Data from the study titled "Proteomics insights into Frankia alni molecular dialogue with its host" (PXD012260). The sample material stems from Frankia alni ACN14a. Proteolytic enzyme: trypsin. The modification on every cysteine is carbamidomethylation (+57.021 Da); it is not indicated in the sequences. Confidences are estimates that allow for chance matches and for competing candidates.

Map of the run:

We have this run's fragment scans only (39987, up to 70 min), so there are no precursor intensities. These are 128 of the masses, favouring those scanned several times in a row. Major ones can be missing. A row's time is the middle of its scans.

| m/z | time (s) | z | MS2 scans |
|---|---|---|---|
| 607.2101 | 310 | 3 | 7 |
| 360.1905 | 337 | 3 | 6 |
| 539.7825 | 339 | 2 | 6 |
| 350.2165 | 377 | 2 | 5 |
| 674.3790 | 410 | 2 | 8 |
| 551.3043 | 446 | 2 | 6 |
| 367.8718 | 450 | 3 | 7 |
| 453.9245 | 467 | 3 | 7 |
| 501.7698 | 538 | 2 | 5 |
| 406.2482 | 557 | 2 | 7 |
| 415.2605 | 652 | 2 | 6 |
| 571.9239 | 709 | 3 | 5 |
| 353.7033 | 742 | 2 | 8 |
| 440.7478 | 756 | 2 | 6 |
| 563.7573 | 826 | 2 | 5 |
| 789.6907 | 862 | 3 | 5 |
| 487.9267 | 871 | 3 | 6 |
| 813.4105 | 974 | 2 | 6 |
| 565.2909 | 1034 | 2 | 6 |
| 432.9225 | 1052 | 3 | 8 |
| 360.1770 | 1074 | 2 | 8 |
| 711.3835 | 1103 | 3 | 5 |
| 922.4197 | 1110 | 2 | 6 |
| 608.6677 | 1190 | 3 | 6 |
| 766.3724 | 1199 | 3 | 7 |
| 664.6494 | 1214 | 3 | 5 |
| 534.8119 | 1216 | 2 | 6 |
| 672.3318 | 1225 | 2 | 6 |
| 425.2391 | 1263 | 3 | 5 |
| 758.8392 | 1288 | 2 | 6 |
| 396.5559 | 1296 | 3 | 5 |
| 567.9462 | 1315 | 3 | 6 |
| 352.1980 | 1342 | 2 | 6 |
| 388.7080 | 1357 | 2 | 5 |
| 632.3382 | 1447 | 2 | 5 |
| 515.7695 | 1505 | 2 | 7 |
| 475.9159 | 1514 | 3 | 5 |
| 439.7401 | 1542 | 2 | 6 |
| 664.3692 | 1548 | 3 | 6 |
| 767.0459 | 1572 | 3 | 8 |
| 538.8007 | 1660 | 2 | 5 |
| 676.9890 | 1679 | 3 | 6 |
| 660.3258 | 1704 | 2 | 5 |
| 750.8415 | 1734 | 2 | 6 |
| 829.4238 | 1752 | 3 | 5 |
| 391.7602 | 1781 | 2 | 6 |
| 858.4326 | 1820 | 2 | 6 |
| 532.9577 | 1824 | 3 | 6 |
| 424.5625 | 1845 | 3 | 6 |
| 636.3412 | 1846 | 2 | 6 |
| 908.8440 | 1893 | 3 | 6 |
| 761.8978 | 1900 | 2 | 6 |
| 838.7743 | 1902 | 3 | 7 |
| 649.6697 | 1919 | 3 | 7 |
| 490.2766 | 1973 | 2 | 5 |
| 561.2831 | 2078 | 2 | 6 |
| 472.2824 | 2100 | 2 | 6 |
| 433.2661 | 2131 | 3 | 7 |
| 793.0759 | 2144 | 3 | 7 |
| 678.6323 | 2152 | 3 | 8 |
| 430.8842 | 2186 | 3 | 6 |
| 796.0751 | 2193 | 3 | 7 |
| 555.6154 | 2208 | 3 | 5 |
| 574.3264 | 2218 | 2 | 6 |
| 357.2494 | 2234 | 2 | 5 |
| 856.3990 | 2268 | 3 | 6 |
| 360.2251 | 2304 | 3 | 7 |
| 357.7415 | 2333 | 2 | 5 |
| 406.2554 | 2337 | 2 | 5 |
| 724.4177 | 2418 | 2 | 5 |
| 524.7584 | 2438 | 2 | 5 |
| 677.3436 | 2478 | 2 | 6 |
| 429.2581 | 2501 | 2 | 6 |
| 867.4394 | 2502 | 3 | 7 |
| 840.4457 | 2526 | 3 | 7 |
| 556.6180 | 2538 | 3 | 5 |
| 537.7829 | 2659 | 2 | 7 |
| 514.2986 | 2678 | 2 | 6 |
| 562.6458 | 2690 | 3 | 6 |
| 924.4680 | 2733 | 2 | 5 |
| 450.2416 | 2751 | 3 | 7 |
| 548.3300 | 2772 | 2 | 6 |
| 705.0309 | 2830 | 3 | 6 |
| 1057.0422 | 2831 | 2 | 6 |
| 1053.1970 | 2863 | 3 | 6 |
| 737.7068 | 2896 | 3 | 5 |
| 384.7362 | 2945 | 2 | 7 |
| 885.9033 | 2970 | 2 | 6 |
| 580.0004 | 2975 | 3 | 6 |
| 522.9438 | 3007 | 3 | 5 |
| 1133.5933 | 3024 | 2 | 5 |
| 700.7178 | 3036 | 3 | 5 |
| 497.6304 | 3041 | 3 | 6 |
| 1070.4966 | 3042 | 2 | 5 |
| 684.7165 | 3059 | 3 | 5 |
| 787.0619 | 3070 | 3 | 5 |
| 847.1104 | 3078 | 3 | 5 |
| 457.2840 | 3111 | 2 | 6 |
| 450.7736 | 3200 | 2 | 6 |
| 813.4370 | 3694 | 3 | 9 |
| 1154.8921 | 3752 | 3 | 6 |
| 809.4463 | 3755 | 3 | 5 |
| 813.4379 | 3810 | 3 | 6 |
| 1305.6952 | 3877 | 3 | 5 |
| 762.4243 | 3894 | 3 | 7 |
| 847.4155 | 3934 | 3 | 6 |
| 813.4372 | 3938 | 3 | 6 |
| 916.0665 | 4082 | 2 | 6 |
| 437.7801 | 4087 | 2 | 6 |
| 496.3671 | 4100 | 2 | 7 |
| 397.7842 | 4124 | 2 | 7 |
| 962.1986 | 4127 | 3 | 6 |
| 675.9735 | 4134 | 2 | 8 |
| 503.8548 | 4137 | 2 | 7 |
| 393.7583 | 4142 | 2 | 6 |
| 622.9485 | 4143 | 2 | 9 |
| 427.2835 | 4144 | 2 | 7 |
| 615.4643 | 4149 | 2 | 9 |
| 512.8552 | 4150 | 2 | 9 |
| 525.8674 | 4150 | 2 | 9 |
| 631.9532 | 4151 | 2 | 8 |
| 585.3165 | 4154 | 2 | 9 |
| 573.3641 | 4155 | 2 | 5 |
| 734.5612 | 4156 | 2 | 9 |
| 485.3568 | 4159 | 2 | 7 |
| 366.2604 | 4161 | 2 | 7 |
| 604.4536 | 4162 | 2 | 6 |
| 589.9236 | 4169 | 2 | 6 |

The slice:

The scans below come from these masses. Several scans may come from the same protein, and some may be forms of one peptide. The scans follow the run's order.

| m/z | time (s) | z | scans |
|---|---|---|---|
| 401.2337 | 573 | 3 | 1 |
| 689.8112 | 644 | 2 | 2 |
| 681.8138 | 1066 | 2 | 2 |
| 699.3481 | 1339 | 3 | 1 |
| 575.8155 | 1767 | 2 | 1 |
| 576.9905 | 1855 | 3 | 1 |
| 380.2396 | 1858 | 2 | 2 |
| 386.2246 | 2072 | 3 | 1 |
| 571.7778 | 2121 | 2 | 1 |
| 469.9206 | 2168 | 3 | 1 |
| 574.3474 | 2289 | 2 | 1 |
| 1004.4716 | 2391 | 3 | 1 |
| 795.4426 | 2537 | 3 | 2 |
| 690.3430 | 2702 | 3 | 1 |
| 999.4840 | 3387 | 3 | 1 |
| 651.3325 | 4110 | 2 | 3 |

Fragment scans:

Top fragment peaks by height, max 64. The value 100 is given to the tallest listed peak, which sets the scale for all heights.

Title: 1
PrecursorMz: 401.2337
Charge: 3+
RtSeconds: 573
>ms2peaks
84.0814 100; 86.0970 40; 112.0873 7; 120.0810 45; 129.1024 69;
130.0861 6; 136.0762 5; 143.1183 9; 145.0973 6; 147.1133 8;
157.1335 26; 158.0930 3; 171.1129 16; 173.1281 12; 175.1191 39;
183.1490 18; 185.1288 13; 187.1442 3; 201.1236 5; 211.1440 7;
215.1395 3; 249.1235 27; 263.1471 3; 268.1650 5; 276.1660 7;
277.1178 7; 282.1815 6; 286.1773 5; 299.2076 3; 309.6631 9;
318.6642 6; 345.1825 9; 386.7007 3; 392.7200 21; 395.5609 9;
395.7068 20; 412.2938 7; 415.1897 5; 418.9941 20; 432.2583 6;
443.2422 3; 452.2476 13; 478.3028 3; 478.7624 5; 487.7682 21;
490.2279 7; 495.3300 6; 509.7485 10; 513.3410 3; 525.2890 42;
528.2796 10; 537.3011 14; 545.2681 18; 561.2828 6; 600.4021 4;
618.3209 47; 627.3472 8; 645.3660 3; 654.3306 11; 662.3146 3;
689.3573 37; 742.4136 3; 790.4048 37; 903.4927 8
Explained peaks: 84.0814 [Imm-K-NH3], 86.0970 [Imm-L/I], 112.0873 [Imm-R-NH3], 129.1024 [y1-H2O], 130.0861 [y1-NH3], 147.1133 [y1], 211.1440 [b2-NH3], 268.1650 [internal ALT-H2O], 282.1815 [b3-NH3], 286.1773 [internal ALT], 299.2076 [b3], 309.6631 [y5 2+], 345.1825 [y6 2+], 386.7007 [y7-H2O 2+], 395.5609 [prec-NH3 3+], 395.7068 [y7 2+], 412.2938 [b4], 432.2583 [y3], 443.2422 [y8-H2O 2+], 452.2476 [y8 2+], 478.7624 [y9-H2O 2+], 487.7682 [y9 2+], 495.3300 [b5-H2O], 513.3410 [b5], 537.3011 [y10 2+], 618.3209 [y5], 689.3573 [y6], 790.4048 [y7], 903.4927 [y8]
Candidate peptides:
* KVALTAGEREK | 0.99
Source protein: Large ribosomal subunit assembly factor BipA (typA, Q0RCR8)

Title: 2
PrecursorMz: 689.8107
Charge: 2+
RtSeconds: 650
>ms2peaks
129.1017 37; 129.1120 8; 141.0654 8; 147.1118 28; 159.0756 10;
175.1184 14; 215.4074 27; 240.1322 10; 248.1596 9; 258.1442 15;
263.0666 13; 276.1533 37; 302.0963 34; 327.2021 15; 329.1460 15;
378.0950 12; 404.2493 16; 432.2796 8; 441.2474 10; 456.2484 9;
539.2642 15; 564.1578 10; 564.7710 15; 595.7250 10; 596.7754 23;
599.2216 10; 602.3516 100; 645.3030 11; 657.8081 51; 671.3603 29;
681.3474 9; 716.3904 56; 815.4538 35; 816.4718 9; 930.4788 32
Explained peaks: 129.1017 [y1-H2O], 147.1118 [y1], 159.0756 [a2], 258.1442 [y2-H2O], 263.0666 [internal DM(ox)], 276.1533 [y2], 302.0963 [b3], 327.2021 [internal PTK], 329.1460 [internal DVN], 378.0950 [internal DDM(ox)], 404.2493 [y3], 539.2642 [y9 2+], 564.1578 [b5], 596.7754 [y10 2+], 602.3516 [y5], 657.8081 [prec-CH4SO 2+], 716.3904 [y6], 815.4538 [y7], 930.4788 [y8]
Candidate peptides:
* ADDM(ox)DVNPTKEK | 0.99
Source protein: Large ribosomal subunit assembly factor BipA (typA, Q0RCR8)

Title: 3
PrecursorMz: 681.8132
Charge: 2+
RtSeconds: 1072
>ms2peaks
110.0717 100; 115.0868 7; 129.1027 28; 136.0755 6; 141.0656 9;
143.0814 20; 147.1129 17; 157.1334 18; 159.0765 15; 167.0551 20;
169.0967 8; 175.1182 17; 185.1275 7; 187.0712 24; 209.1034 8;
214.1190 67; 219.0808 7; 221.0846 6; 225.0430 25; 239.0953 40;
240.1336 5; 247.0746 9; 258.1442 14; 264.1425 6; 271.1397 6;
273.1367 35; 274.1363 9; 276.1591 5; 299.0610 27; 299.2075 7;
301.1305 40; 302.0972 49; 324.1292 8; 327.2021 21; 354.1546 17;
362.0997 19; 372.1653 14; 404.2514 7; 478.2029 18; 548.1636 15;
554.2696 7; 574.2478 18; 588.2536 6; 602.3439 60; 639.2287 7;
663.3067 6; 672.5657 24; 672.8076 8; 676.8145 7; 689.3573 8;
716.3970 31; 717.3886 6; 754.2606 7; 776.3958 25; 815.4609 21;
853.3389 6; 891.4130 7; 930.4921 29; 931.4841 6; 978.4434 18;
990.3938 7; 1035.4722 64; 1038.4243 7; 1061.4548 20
Relative to scan 2, the neutral mass is about 15.99 Da lighter. Recurring here: that scan's b3, y1, y2, y3, y5, y6, y7 and y8. Shifted by that mass: that scan's b5 to 548.1636.
Explained peaks: 129.1027 [y1-H2O], 147.1129 [y1], 159.0765 [a2], 187.0712 [b2], 258.1442 [y2-H2O], 276.1591 [y2], 302.0972 [b3], 327.2021 [internal PTK], 362.0997 [internal DDM], 404.2514 [y3], 548.1636 [b5], 602.3439 [y5], 672.8076 [prec-H2O 2+], 716.3970 [y6], 815.4609 [y7], 930.4921 [y8]
Candidate peptides:
* ADDMDVNPTKEK | 0.99
Source protein: Large ribosomal subunit assembly factor BipA (typA, Q0RCR8)

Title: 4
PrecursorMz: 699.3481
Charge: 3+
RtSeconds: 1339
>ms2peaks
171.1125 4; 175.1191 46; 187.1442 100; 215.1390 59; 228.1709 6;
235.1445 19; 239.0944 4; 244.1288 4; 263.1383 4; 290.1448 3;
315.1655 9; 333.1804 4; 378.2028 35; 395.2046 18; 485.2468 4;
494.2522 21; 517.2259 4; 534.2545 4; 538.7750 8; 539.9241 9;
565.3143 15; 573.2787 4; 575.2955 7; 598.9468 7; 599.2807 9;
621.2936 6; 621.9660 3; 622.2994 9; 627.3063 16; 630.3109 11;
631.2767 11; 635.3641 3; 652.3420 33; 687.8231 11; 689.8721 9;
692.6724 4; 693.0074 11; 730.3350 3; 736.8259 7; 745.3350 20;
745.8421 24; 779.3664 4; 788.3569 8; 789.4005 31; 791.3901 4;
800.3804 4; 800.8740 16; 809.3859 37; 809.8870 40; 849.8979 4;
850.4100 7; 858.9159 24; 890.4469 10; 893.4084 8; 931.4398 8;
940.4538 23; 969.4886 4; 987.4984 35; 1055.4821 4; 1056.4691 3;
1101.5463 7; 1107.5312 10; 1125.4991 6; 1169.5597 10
Explained peaks: none
Candidate peptides: no confident match

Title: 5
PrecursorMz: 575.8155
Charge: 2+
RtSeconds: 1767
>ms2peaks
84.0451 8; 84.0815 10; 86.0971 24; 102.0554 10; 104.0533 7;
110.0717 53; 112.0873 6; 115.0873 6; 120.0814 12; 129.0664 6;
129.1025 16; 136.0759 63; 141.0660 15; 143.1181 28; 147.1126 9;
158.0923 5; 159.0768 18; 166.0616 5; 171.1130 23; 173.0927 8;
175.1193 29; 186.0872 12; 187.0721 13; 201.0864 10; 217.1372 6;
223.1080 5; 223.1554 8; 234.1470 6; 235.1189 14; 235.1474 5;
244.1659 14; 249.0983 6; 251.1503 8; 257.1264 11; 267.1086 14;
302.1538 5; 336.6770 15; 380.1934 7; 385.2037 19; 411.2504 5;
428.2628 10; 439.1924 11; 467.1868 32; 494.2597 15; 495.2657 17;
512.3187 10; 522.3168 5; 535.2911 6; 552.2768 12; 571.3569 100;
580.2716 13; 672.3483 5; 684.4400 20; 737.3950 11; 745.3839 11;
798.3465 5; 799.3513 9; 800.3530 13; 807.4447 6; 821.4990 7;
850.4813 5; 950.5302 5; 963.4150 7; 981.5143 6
Explained peaks: 84.0451 [Imm-E-H2O], 86.0971 [Imm-L/I], 102.0554 [Imm-E], 110.0717 [Imm-H], 112.0873 [Imm-R-NH3], 158.0923 [y1-NH3], 173.0927 [a2], 175.1193 [y1], 201.0864 [b2], 380.1934 [internal EHI], 411.2504 [y7 2+], 439.1924 [a4], 467.1868 [b4], 552.2768 [a5], 571.3569 [y5], 580.2716 [b5], 684.4400 [y6], 821.4990 [y7], 950.5302 [y8]
Candidate peptides:
* AEEHIPVSLR | 0.99
Source protein: Integral membrane protein (FRAAL1860, Q0RPM1)
Looks chimeric with: AVMIGDVYRK, 2+, precursor 576.32. Ions: 147.1126 [y1], 171.1130 [b2], 302.1538 [b3], 737.3950 [y6], 850.4813 [y7], 981.5143 [y8]

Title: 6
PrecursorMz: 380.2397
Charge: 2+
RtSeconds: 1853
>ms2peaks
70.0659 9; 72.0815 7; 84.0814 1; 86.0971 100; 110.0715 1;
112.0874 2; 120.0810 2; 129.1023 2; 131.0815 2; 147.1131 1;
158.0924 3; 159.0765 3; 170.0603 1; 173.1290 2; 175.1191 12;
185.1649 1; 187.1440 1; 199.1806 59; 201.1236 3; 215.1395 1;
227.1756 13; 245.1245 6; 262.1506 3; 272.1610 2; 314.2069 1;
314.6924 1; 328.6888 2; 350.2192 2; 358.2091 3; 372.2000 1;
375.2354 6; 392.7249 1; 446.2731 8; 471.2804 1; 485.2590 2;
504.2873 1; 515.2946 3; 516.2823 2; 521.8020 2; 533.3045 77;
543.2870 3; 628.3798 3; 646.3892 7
Explained peaks: 86.0971 [Imm-L/I], 112.0874 [Imm-R-NH3], 131.0815 [internal SA-CO], 158.0924 [y1-NH3], 159.0765 [internal SA], 173.1290 [internal LS-CO], 175.1191 [y1], 199.1806 [a2], 201.1236 [internal LS], 227.1756 [b2], 245.1245 [y2-NH3], 262.1506 [y2], 272.1610 [internal LSA], 314.2069 [b3], 314.6924 [y6-H2O 2+], 358.2091 [y3-NH3], 375.2354 [y3], 446.2731 [y4], 515.2946 [y5-H2O], 516.2823 [y5-NH3], 533.3045 [y5], 628.3798 [y6-H2O], 646.3892 [y6]
Candidate peptides:
* LLSALSR | 0.99
Source protein: S-adenosyl-L-methionine-dependent methyltransferase (FRAAL3616, Q0RJQ3)

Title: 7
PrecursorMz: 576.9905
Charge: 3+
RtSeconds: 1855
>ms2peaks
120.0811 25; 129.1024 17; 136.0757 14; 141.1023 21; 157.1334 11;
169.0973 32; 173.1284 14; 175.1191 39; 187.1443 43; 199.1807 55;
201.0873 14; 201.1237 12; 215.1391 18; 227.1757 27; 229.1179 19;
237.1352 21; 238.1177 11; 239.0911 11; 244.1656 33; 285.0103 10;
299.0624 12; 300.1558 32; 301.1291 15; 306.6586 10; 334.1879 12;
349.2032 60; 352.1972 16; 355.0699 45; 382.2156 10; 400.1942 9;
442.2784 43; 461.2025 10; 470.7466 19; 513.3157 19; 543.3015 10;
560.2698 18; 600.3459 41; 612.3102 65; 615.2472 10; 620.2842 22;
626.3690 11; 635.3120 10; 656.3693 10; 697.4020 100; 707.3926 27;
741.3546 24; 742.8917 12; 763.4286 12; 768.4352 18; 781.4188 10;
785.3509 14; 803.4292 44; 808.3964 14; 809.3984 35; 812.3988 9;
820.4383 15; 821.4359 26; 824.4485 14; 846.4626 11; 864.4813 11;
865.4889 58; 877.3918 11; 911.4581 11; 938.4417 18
Explained peaks: 136.0757 [Imm-Y], 175.1191 [y1], 199.1807 [a2], 227.1757 [b2], 349.2032 [y7 2+], 382.2156 [b6 2+], 442.2784 [y4], 513.3157 [y5], 543.3015 [y11-H2O 2+], 600.3459 [y6], 626.3690 [b5], 697.4020 [y7], 742.8917 [y14-H2O 2+], 763.4286 [b6], 768.4352 [y8], 846.4626 [b7-H2O], 864.4813 [b7], 865.4889 [y9]
Candidate peptides:
* LIVHYHTPAPSAPLGR | 0.99
Source protein: S-adenosyl-L-methionine-dependent methyltransferase (FRAAL3616, Q0RJQ3)

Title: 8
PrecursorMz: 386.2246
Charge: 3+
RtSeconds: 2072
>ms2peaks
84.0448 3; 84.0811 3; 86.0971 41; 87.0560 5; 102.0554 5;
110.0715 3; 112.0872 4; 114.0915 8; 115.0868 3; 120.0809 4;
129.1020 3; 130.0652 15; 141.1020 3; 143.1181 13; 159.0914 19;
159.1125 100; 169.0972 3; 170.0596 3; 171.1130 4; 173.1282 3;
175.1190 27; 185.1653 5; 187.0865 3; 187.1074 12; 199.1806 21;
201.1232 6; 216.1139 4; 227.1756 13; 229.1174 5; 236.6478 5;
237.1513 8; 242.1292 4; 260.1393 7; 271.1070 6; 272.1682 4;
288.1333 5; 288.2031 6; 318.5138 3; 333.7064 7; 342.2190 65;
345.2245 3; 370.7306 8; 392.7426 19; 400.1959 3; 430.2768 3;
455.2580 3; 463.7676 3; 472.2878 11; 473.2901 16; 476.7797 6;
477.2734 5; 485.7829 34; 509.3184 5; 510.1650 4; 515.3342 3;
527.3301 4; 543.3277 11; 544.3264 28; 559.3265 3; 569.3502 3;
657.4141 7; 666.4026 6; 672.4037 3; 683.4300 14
Explained peaks: 86.0971 [Imm-L/I], 112.0872 [Imm-R-NH3], 159.0914 [Imm-W], 159.1125 [a2], 169.0972 [b2-H2O], 175.1190 [y1], 187.1074 [b2], 260.1393 [internal WT-CO], 288.1333 [internal WT], 333.7064 [y6-NH3 2+], 342.2190 [y6 2+], 392.7426 [y7 2+], 476.7797 [y8-H2O 2+], 477.2734 [y8-NH3 2+], 485.7829 [y8 2+], 509.3184 [internal PAALR], 569.3502 [y5-NH3], 666.4026 [y6-NH3], 683.4300 [y6]
Candidate peptides:
* SVWTPAALRR | 0.99
Source protein: S-adenosyl-L-methionine-dependent methyltransferase (FRAAL3616, Q0RJQ3)

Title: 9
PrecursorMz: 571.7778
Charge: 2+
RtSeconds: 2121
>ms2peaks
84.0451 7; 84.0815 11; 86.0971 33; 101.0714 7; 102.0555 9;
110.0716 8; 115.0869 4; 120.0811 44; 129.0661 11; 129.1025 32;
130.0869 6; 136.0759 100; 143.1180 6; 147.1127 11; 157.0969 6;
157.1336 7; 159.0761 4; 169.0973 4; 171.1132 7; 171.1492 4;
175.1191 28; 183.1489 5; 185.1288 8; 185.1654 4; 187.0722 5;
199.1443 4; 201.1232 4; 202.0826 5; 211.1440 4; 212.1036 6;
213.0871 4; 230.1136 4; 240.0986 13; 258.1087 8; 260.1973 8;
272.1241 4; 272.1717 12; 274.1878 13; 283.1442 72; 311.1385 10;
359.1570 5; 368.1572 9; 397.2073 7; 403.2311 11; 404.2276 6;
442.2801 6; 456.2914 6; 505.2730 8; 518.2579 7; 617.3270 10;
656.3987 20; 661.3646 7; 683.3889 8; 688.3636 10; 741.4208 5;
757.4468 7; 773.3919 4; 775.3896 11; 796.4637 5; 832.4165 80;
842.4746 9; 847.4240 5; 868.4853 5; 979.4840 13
Explained peaks: 84.0451 [Imm-E-H2O], 102.0555 [Imm-E], 120.0811 [Imm-F], 136.0759 [Imm-Y], 143.1180 [internal AV-CO], 159.0761 [internal SA], 171.1132 [internal AV], 175.1191 [y1], 274.1878 [y2], 283.1442 [a2], 311.1385 [b2], 368.1572 [b3], 403.2311 [y3], 518.2579 [y4], 617.3270 [y5], 688.3636 [y6], 775.3896 [y7], 832.4165 [y8], 979.4840 [y9]
Candidate peptides:
* YFGSAVDEVR | 0.99
Source protein: Uncharacterized protein (FRAAL4189, Q0RI41)

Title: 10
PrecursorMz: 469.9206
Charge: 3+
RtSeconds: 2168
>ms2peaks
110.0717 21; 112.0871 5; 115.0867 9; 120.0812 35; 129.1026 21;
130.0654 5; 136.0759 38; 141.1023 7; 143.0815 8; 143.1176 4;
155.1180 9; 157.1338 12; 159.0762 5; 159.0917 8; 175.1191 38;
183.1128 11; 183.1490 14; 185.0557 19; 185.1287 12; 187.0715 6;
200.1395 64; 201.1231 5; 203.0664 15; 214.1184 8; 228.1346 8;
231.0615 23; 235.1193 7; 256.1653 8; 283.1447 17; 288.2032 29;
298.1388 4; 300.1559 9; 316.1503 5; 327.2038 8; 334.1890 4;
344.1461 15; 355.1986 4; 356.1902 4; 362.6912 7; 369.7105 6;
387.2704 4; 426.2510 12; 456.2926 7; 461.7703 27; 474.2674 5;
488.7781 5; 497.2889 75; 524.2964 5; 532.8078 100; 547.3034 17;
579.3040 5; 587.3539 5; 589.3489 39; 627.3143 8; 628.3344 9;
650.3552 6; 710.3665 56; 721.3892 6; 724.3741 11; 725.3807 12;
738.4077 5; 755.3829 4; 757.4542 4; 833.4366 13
Explained peaks: 110.0717 [Imm-H], 112.0871 [Imm-R-NH3], 115.0867 [internal AA-CO], 143.0815 [internal AA], 157.1338 [internal LA-CO], 175.1191 [y1], 185.1287 [internal LA], 203.0664 [a2], 214.1184 [internal AAA], 231.0615 [b2], 256.1653 [internal LAA], 300.1559 [internal DLA], 316.1503 [a3], 327.2038 [internal LAAA], 334.1890 [y6 2+], 344.1461 [b3], 369.7105 [y7 2+], 426.2510 [y8 2+], 461.7703 [y9 2+], 488.7781 [y10-NH3 2+], 497.2889 [y10 2+], 524.2964 [y11-NH3 2+], 532.8078 [y11 2+], 589.3489 [y12 2+], 721.3892 [y7-NH3], 738.4077 [y7]
Candidate peptides:
* DDLAAALAAAGHRR | 0.99
Source protein: S-adenosyl-L-methionine-dependent methyltransferase (FRAAL3616, Q0RJQ3)

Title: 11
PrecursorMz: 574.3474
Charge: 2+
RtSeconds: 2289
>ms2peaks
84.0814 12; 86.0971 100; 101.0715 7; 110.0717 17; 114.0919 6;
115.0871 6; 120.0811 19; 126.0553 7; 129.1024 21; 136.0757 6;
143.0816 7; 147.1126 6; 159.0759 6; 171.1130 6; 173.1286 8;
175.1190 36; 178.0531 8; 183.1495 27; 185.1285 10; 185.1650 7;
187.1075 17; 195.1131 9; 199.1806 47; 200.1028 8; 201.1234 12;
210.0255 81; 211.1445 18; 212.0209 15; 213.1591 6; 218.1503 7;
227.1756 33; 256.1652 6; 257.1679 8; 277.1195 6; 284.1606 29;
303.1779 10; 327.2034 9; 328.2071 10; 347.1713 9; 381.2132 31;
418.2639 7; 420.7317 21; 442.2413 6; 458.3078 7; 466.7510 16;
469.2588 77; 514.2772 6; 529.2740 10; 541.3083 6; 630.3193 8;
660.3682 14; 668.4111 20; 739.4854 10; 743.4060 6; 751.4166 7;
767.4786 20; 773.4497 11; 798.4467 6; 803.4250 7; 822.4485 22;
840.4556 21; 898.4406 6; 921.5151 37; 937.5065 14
Explained peaks: 86.0971 [Imm-L/I], 187.1075 [y2], 199.1806 [a2], 227.1756 [b2], 284.1606 [y3], 381.2132 [y4], 442.2413 [internal VADR], 668.4111 [b6], 739.4854 [a7], 751.4166 [y7], 767.4786 [b7], 822.4485 [y8], 921.5151 [y9]
Candidate peptides:
* ILVADRVPPPA | 0.99
Source protein: S-adenosyl-L-methionine-dependent methyltransferase (FRAAL3616, Q0RJQ3)

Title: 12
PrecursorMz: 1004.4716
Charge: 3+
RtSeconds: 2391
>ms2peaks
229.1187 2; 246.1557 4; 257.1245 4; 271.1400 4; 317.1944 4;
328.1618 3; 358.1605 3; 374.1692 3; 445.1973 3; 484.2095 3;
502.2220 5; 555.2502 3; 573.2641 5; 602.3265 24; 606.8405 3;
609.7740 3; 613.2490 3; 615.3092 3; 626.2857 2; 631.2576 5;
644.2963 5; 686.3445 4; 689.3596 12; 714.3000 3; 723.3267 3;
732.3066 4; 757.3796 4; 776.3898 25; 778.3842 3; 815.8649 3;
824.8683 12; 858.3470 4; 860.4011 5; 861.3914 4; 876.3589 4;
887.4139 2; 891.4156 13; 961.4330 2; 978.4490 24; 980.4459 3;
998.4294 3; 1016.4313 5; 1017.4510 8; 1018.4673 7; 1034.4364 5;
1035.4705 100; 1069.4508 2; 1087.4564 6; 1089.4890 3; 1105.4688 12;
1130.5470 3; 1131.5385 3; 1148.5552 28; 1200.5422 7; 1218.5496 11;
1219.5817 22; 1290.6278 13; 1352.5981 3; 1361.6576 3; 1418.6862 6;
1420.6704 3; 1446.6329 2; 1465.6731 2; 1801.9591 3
Explained peaks: 229.1187 [b2], 246.1557 [y2], 257.1245 [internal AQG], 271.1400 [internal GAAA], 317.1944 [y3], 328.1618 [internal AQGA], 358.1605 [b3], 374.1692 [internal SSAQ], 445.1973 [b4], 484.2095 [b5-H2O], 602.3265 [y6], 613.2490 [b6-H2O], 631.2576 [b6], 689.3596 [y7], 714.3000 [b7-H2O], 732.3066 [b7], 776.3898 [y8], 858.3470 [b9-H2O], 876.3589 [b9], 887.4139 [y20-H2O 2+], 891.4156 [y9], 961.4330 [y10-NH3], 978.4490 [y10], 1017.4510 [y11-H2O], 1034.4364 [b11], 1035.4705 [y11], 1087.4564 [b12-H2O], 1105.4688 [b12], 1130.5470 [y12-H2O], 1131.5385 [y12-NH3], 1148.5552 [y12], 1200.5422 [b13-H2O], 1218.5496 [b13], 1219.5817 [y13], 1290.6278 [y14], 1361.6576 [y15], 1418.6862 [y16]
Candidate peptides:
* LDESGETGSSAAISSAQGAAAIGSDSSPSTAAR isolated at M+2 | 0.99
Source protein: Integral membrane protein (FRAAL1860, Q0RPM1)

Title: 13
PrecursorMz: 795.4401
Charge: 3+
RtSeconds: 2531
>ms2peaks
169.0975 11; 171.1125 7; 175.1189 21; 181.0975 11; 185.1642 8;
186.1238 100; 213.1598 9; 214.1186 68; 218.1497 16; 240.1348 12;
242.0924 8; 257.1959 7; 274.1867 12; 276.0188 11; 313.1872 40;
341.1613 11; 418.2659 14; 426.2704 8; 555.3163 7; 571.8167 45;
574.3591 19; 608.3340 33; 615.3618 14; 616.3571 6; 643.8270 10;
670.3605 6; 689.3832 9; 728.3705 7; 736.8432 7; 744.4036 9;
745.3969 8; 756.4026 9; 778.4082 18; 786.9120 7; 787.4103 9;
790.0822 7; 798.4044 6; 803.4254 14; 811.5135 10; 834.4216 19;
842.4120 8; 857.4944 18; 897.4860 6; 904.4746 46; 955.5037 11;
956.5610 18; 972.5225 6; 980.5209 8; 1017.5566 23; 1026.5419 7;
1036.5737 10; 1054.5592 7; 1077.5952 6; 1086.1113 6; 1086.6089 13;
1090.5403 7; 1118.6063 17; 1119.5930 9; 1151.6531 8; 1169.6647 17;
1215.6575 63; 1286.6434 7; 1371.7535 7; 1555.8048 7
Explained peaks: none
Candidate peptides: no confident match

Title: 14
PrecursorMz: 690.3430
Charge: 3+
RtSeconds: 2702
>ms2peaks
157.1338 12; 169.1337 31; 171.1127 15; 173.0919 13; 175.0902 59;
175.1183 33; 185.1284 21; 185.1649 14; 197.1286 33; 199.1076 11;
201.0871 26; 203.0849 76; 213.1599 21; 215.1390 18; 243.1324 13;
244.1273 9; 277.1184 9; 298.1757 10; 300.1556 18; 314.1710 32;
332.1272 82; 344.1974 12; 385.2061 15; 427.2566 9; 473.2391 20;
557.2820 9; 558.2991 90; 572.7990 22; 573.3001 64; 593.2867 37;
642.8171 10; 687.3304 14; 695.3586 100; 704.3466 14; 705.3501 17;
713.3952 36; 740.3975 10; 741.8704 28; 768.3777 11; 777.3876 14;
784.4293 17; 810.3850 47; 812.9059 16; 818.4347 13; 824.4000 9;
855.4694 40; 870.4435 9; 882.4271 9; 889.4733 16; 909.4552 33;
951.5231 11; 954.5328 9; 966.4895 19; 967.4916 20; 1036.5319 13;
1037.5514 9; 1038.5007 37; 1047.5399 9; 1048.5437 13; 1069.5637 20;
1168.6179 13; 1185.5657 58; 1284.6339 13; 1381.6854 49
Explained peaks: 157.1338 [internal LA-CO], 169.1337 [internal PV-CO], 171.1127 [internal TP-CO], 173.0919 [internal AT], 175.0902 [a2], 175.1183 [y1], 185.1284 [internal LA], 197.1286 [internal PV], 199.1076 [internal TP], 201.0871 [internal AE], 203.0849 [b2], 215.1390 [internal EL-CO], 243.1324 [internal EL], 244.1273 [internal AAT], 277.1184 [internal FE], 298.1757 [internal TPV], 314.1710 [internal AEL], 332.1272 [b3], 344.1974 [internal PVF], 385.2061 [internal AELA], 473.2391 [internal PVFE], 558.2991 [y5], 593.2867 [y10 2+], 642.8171 [y11 2+], 687.3304 [internal PVFEVD], 695.3586 [y6], 741.8704 [y13 2+], 768.3777 [y14-H2O 2+], 777.3876 [y14 2+], 810.3850 [y7], 812.9059 [y15 2+], 909.4552 [y8], 1038.5007 [y9], 1185.5657 [y10], 1284.6339 [y11], 1381.6854 [y12]
Candidate peptides:
* MAELAATPVFEVDHPASQR | 0.99
Source protein: S-adenosyl-L-methionine-dependent methyltransferase (FRAAL3616, Q0RJQ3)

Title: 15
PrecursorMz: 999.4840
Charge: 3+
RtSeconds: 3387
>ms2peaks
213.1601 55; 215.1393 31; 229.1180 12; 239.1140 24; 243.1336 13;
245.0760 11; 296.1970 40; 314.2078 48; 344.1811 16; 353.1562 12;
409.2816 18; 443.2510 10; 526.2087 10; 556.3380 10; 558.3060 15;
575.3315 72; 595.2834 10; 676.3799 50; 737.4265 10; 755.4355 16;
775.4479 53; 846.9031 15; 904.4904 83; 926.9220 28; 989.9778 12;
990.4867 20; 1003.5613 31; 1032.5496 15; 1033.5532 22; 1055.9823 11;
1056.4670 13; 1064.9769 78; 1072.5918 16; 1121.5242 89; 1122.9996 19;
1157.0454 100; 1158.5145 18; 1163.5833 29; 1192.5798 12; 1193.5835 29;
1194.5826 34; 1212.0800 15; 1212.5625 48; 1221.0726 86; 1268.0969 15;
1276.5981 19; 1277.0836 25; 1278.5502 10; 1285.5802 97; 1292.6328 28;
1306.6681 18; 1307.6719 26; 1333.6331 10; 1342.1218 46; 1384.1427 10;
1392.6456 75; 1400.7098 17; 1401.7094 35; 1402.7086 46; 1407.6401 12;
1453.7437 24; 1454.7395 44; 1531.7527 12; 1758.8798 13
Explained peaks: 213.1601 [b2], 215.1393 [internal LT], 229.1180 [internal VE], 243.1336 [internal LE], 245.0760 [internal ED], 296.1970 [b3-H2O], 314.2078 [b3], 344.1811 [internal TLE], 409.2816 [b4-H2O], 556.3380 [b5], 558.3060 [y5-NH3], 575.3315 [y5], 676.3799 [y6], 737.4265 [b7-H2O], 755.4355 [b7], 775.4479 [y7], 846.9031 [y14 2+], 904.4904 [y8], 926.9220 [y15 2+], 1003.5613 [y9], 1055.9823 [y17-H2O 2+], 1056.4670 [y17-NH3 2+], 1064.9769 [y17 2+], 1121.5242 [y18 2+], 1157.0454 [y19 2+], 1163.5833 [y10], 1212.0800 [y20-H2O 2+], 1212.5625 [y20-NH3 2+], 1221.0726 [y20 2+], 1276.5981 [y21-H2O 2+], 1277.0836 [y21-NH3 2+], 1285.5802 [y21 2+], 1292.6328 [y11], 1333.6331 [y22-NH3 2+], 1342.1218 [y22 2+], 1384.1427 [y23-NH3 2+], 1392.6456 [y23 2+], 1407.6401 [y12]
Candidate peptides:
* VLTLEQALEFCREDECVEVTPGFVR | 0.99
Source protein: Large ribosomal subunit assembly factor BipA (typA, Q0RCR8)

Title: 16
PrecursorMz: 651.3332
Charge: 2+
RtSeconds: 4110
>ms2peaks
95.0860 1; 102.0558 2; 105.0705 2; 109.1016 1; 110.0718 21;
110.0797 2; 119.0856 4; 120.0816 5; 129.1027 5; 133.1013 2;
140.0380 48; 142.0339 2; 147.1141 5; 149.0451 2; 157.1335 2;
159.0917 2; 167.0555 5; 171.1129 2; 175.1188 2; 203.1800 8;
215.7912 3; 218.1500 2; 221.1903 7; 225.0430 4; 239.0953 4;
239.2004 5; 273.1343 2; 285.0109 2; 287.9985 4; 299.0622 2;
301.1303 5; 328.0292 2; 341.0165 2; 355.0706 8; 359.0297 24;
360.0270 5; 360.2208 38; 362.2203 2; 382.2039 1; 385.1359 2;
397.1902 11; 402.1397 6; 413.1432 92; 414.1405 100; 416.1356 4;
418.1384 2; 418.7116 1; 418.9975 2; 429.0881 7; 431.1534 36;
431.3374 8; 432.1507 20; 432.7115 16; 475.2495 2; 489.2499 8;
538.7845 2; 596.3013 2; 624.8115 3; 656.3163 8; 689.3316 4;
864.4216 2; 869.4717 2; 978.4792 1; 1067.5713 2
Explained peaks: none
Candidate peptides: no confident match

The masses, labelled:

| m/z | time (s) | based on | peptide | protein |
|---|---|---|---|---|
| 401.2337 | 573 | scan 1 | KVALTAGEREK | typA |
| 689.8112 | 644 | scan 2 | ADDM(ox)DVNPTKEK | typA |
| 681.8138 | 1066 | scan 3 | ADDMDVNPTKEK | typA |
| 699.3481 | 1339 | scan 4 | unknown | - |
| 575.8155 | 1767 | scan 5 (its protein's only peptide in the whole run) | AEEHIPVSLR | Integral membrane protein (Q0RPM1) (rests on one peptide) |
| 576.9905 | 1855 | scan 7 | LIVHYHTPAPSAPLGR | S-adenosyl-L-methionine-dependent methyltransferase (Q0RJQ3) |
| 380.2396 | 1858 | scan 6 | LLSALSR | S-adenosyl-L-methionine-dependent methyltransferase (Q0RJQ3) |
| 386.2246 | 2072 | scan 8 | SVWTPAALRR | S-adenosyl-L-methionine-dependent methyltransferase (Q0RJQ3) |
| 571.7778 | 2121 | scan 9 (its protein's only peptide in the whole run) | YFGSAVDEVR | Uncharacterized protein (Q0RI41) (rests on one peptide) |
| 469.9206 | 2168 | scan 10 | DDLAAALAAAGHRR | S-adenosyl-L-methionine-dependent methyltransferase (Q0RJQ3) |
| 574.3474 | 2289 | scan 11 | ILVADRVPPPA | S-adenosyl-L-methionine-dependent methyltransferase (Q0RJQ3) |
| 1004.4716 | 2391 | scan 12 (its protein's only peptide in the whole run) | LDESGETGSSAAISSAQGAAAIGSDSSPSTAAR isolated at M+2 | Integral membrane protein (Q0RPM1) (rests on one peptide) |
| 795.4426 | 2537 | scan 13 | unknown | - |
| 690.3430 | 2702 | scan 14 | MAELAATPVFEVDHPASQR | S-adenosyl-L-methionine-dependent methyltransferase (Q0RJQ3) |
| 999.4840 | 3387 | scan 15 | VLTLEQALEFCREDECVEVTPGFVR | typA |
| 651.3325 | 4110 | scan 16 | unknown | - |

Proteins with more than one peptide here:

- Scans 1, 2, 3 and 15: 3 peptides of Large ribosomal subunit assembly factor BipA (typA, Q0RCR8). These scans cover residues 536-547, 568-592 and 595-605 of its 611 residues.
- Scans 5 and 12: 2 peptides of Integral membrane protein (FRAAL1860, Q0RPM1). These scans cover residues 25-67 of its 408 residues.
- Scans 6, 7, 8, 10, 11 and 14: 6 peptides of S-adenosyl-L-methionine-dependent methyltransferase (FRAAL3616, Q0RJQ3). These scans cover residues 115-133, 159-172, 209-224, 229-235, 247-256 and 293-303 of its 303 residues.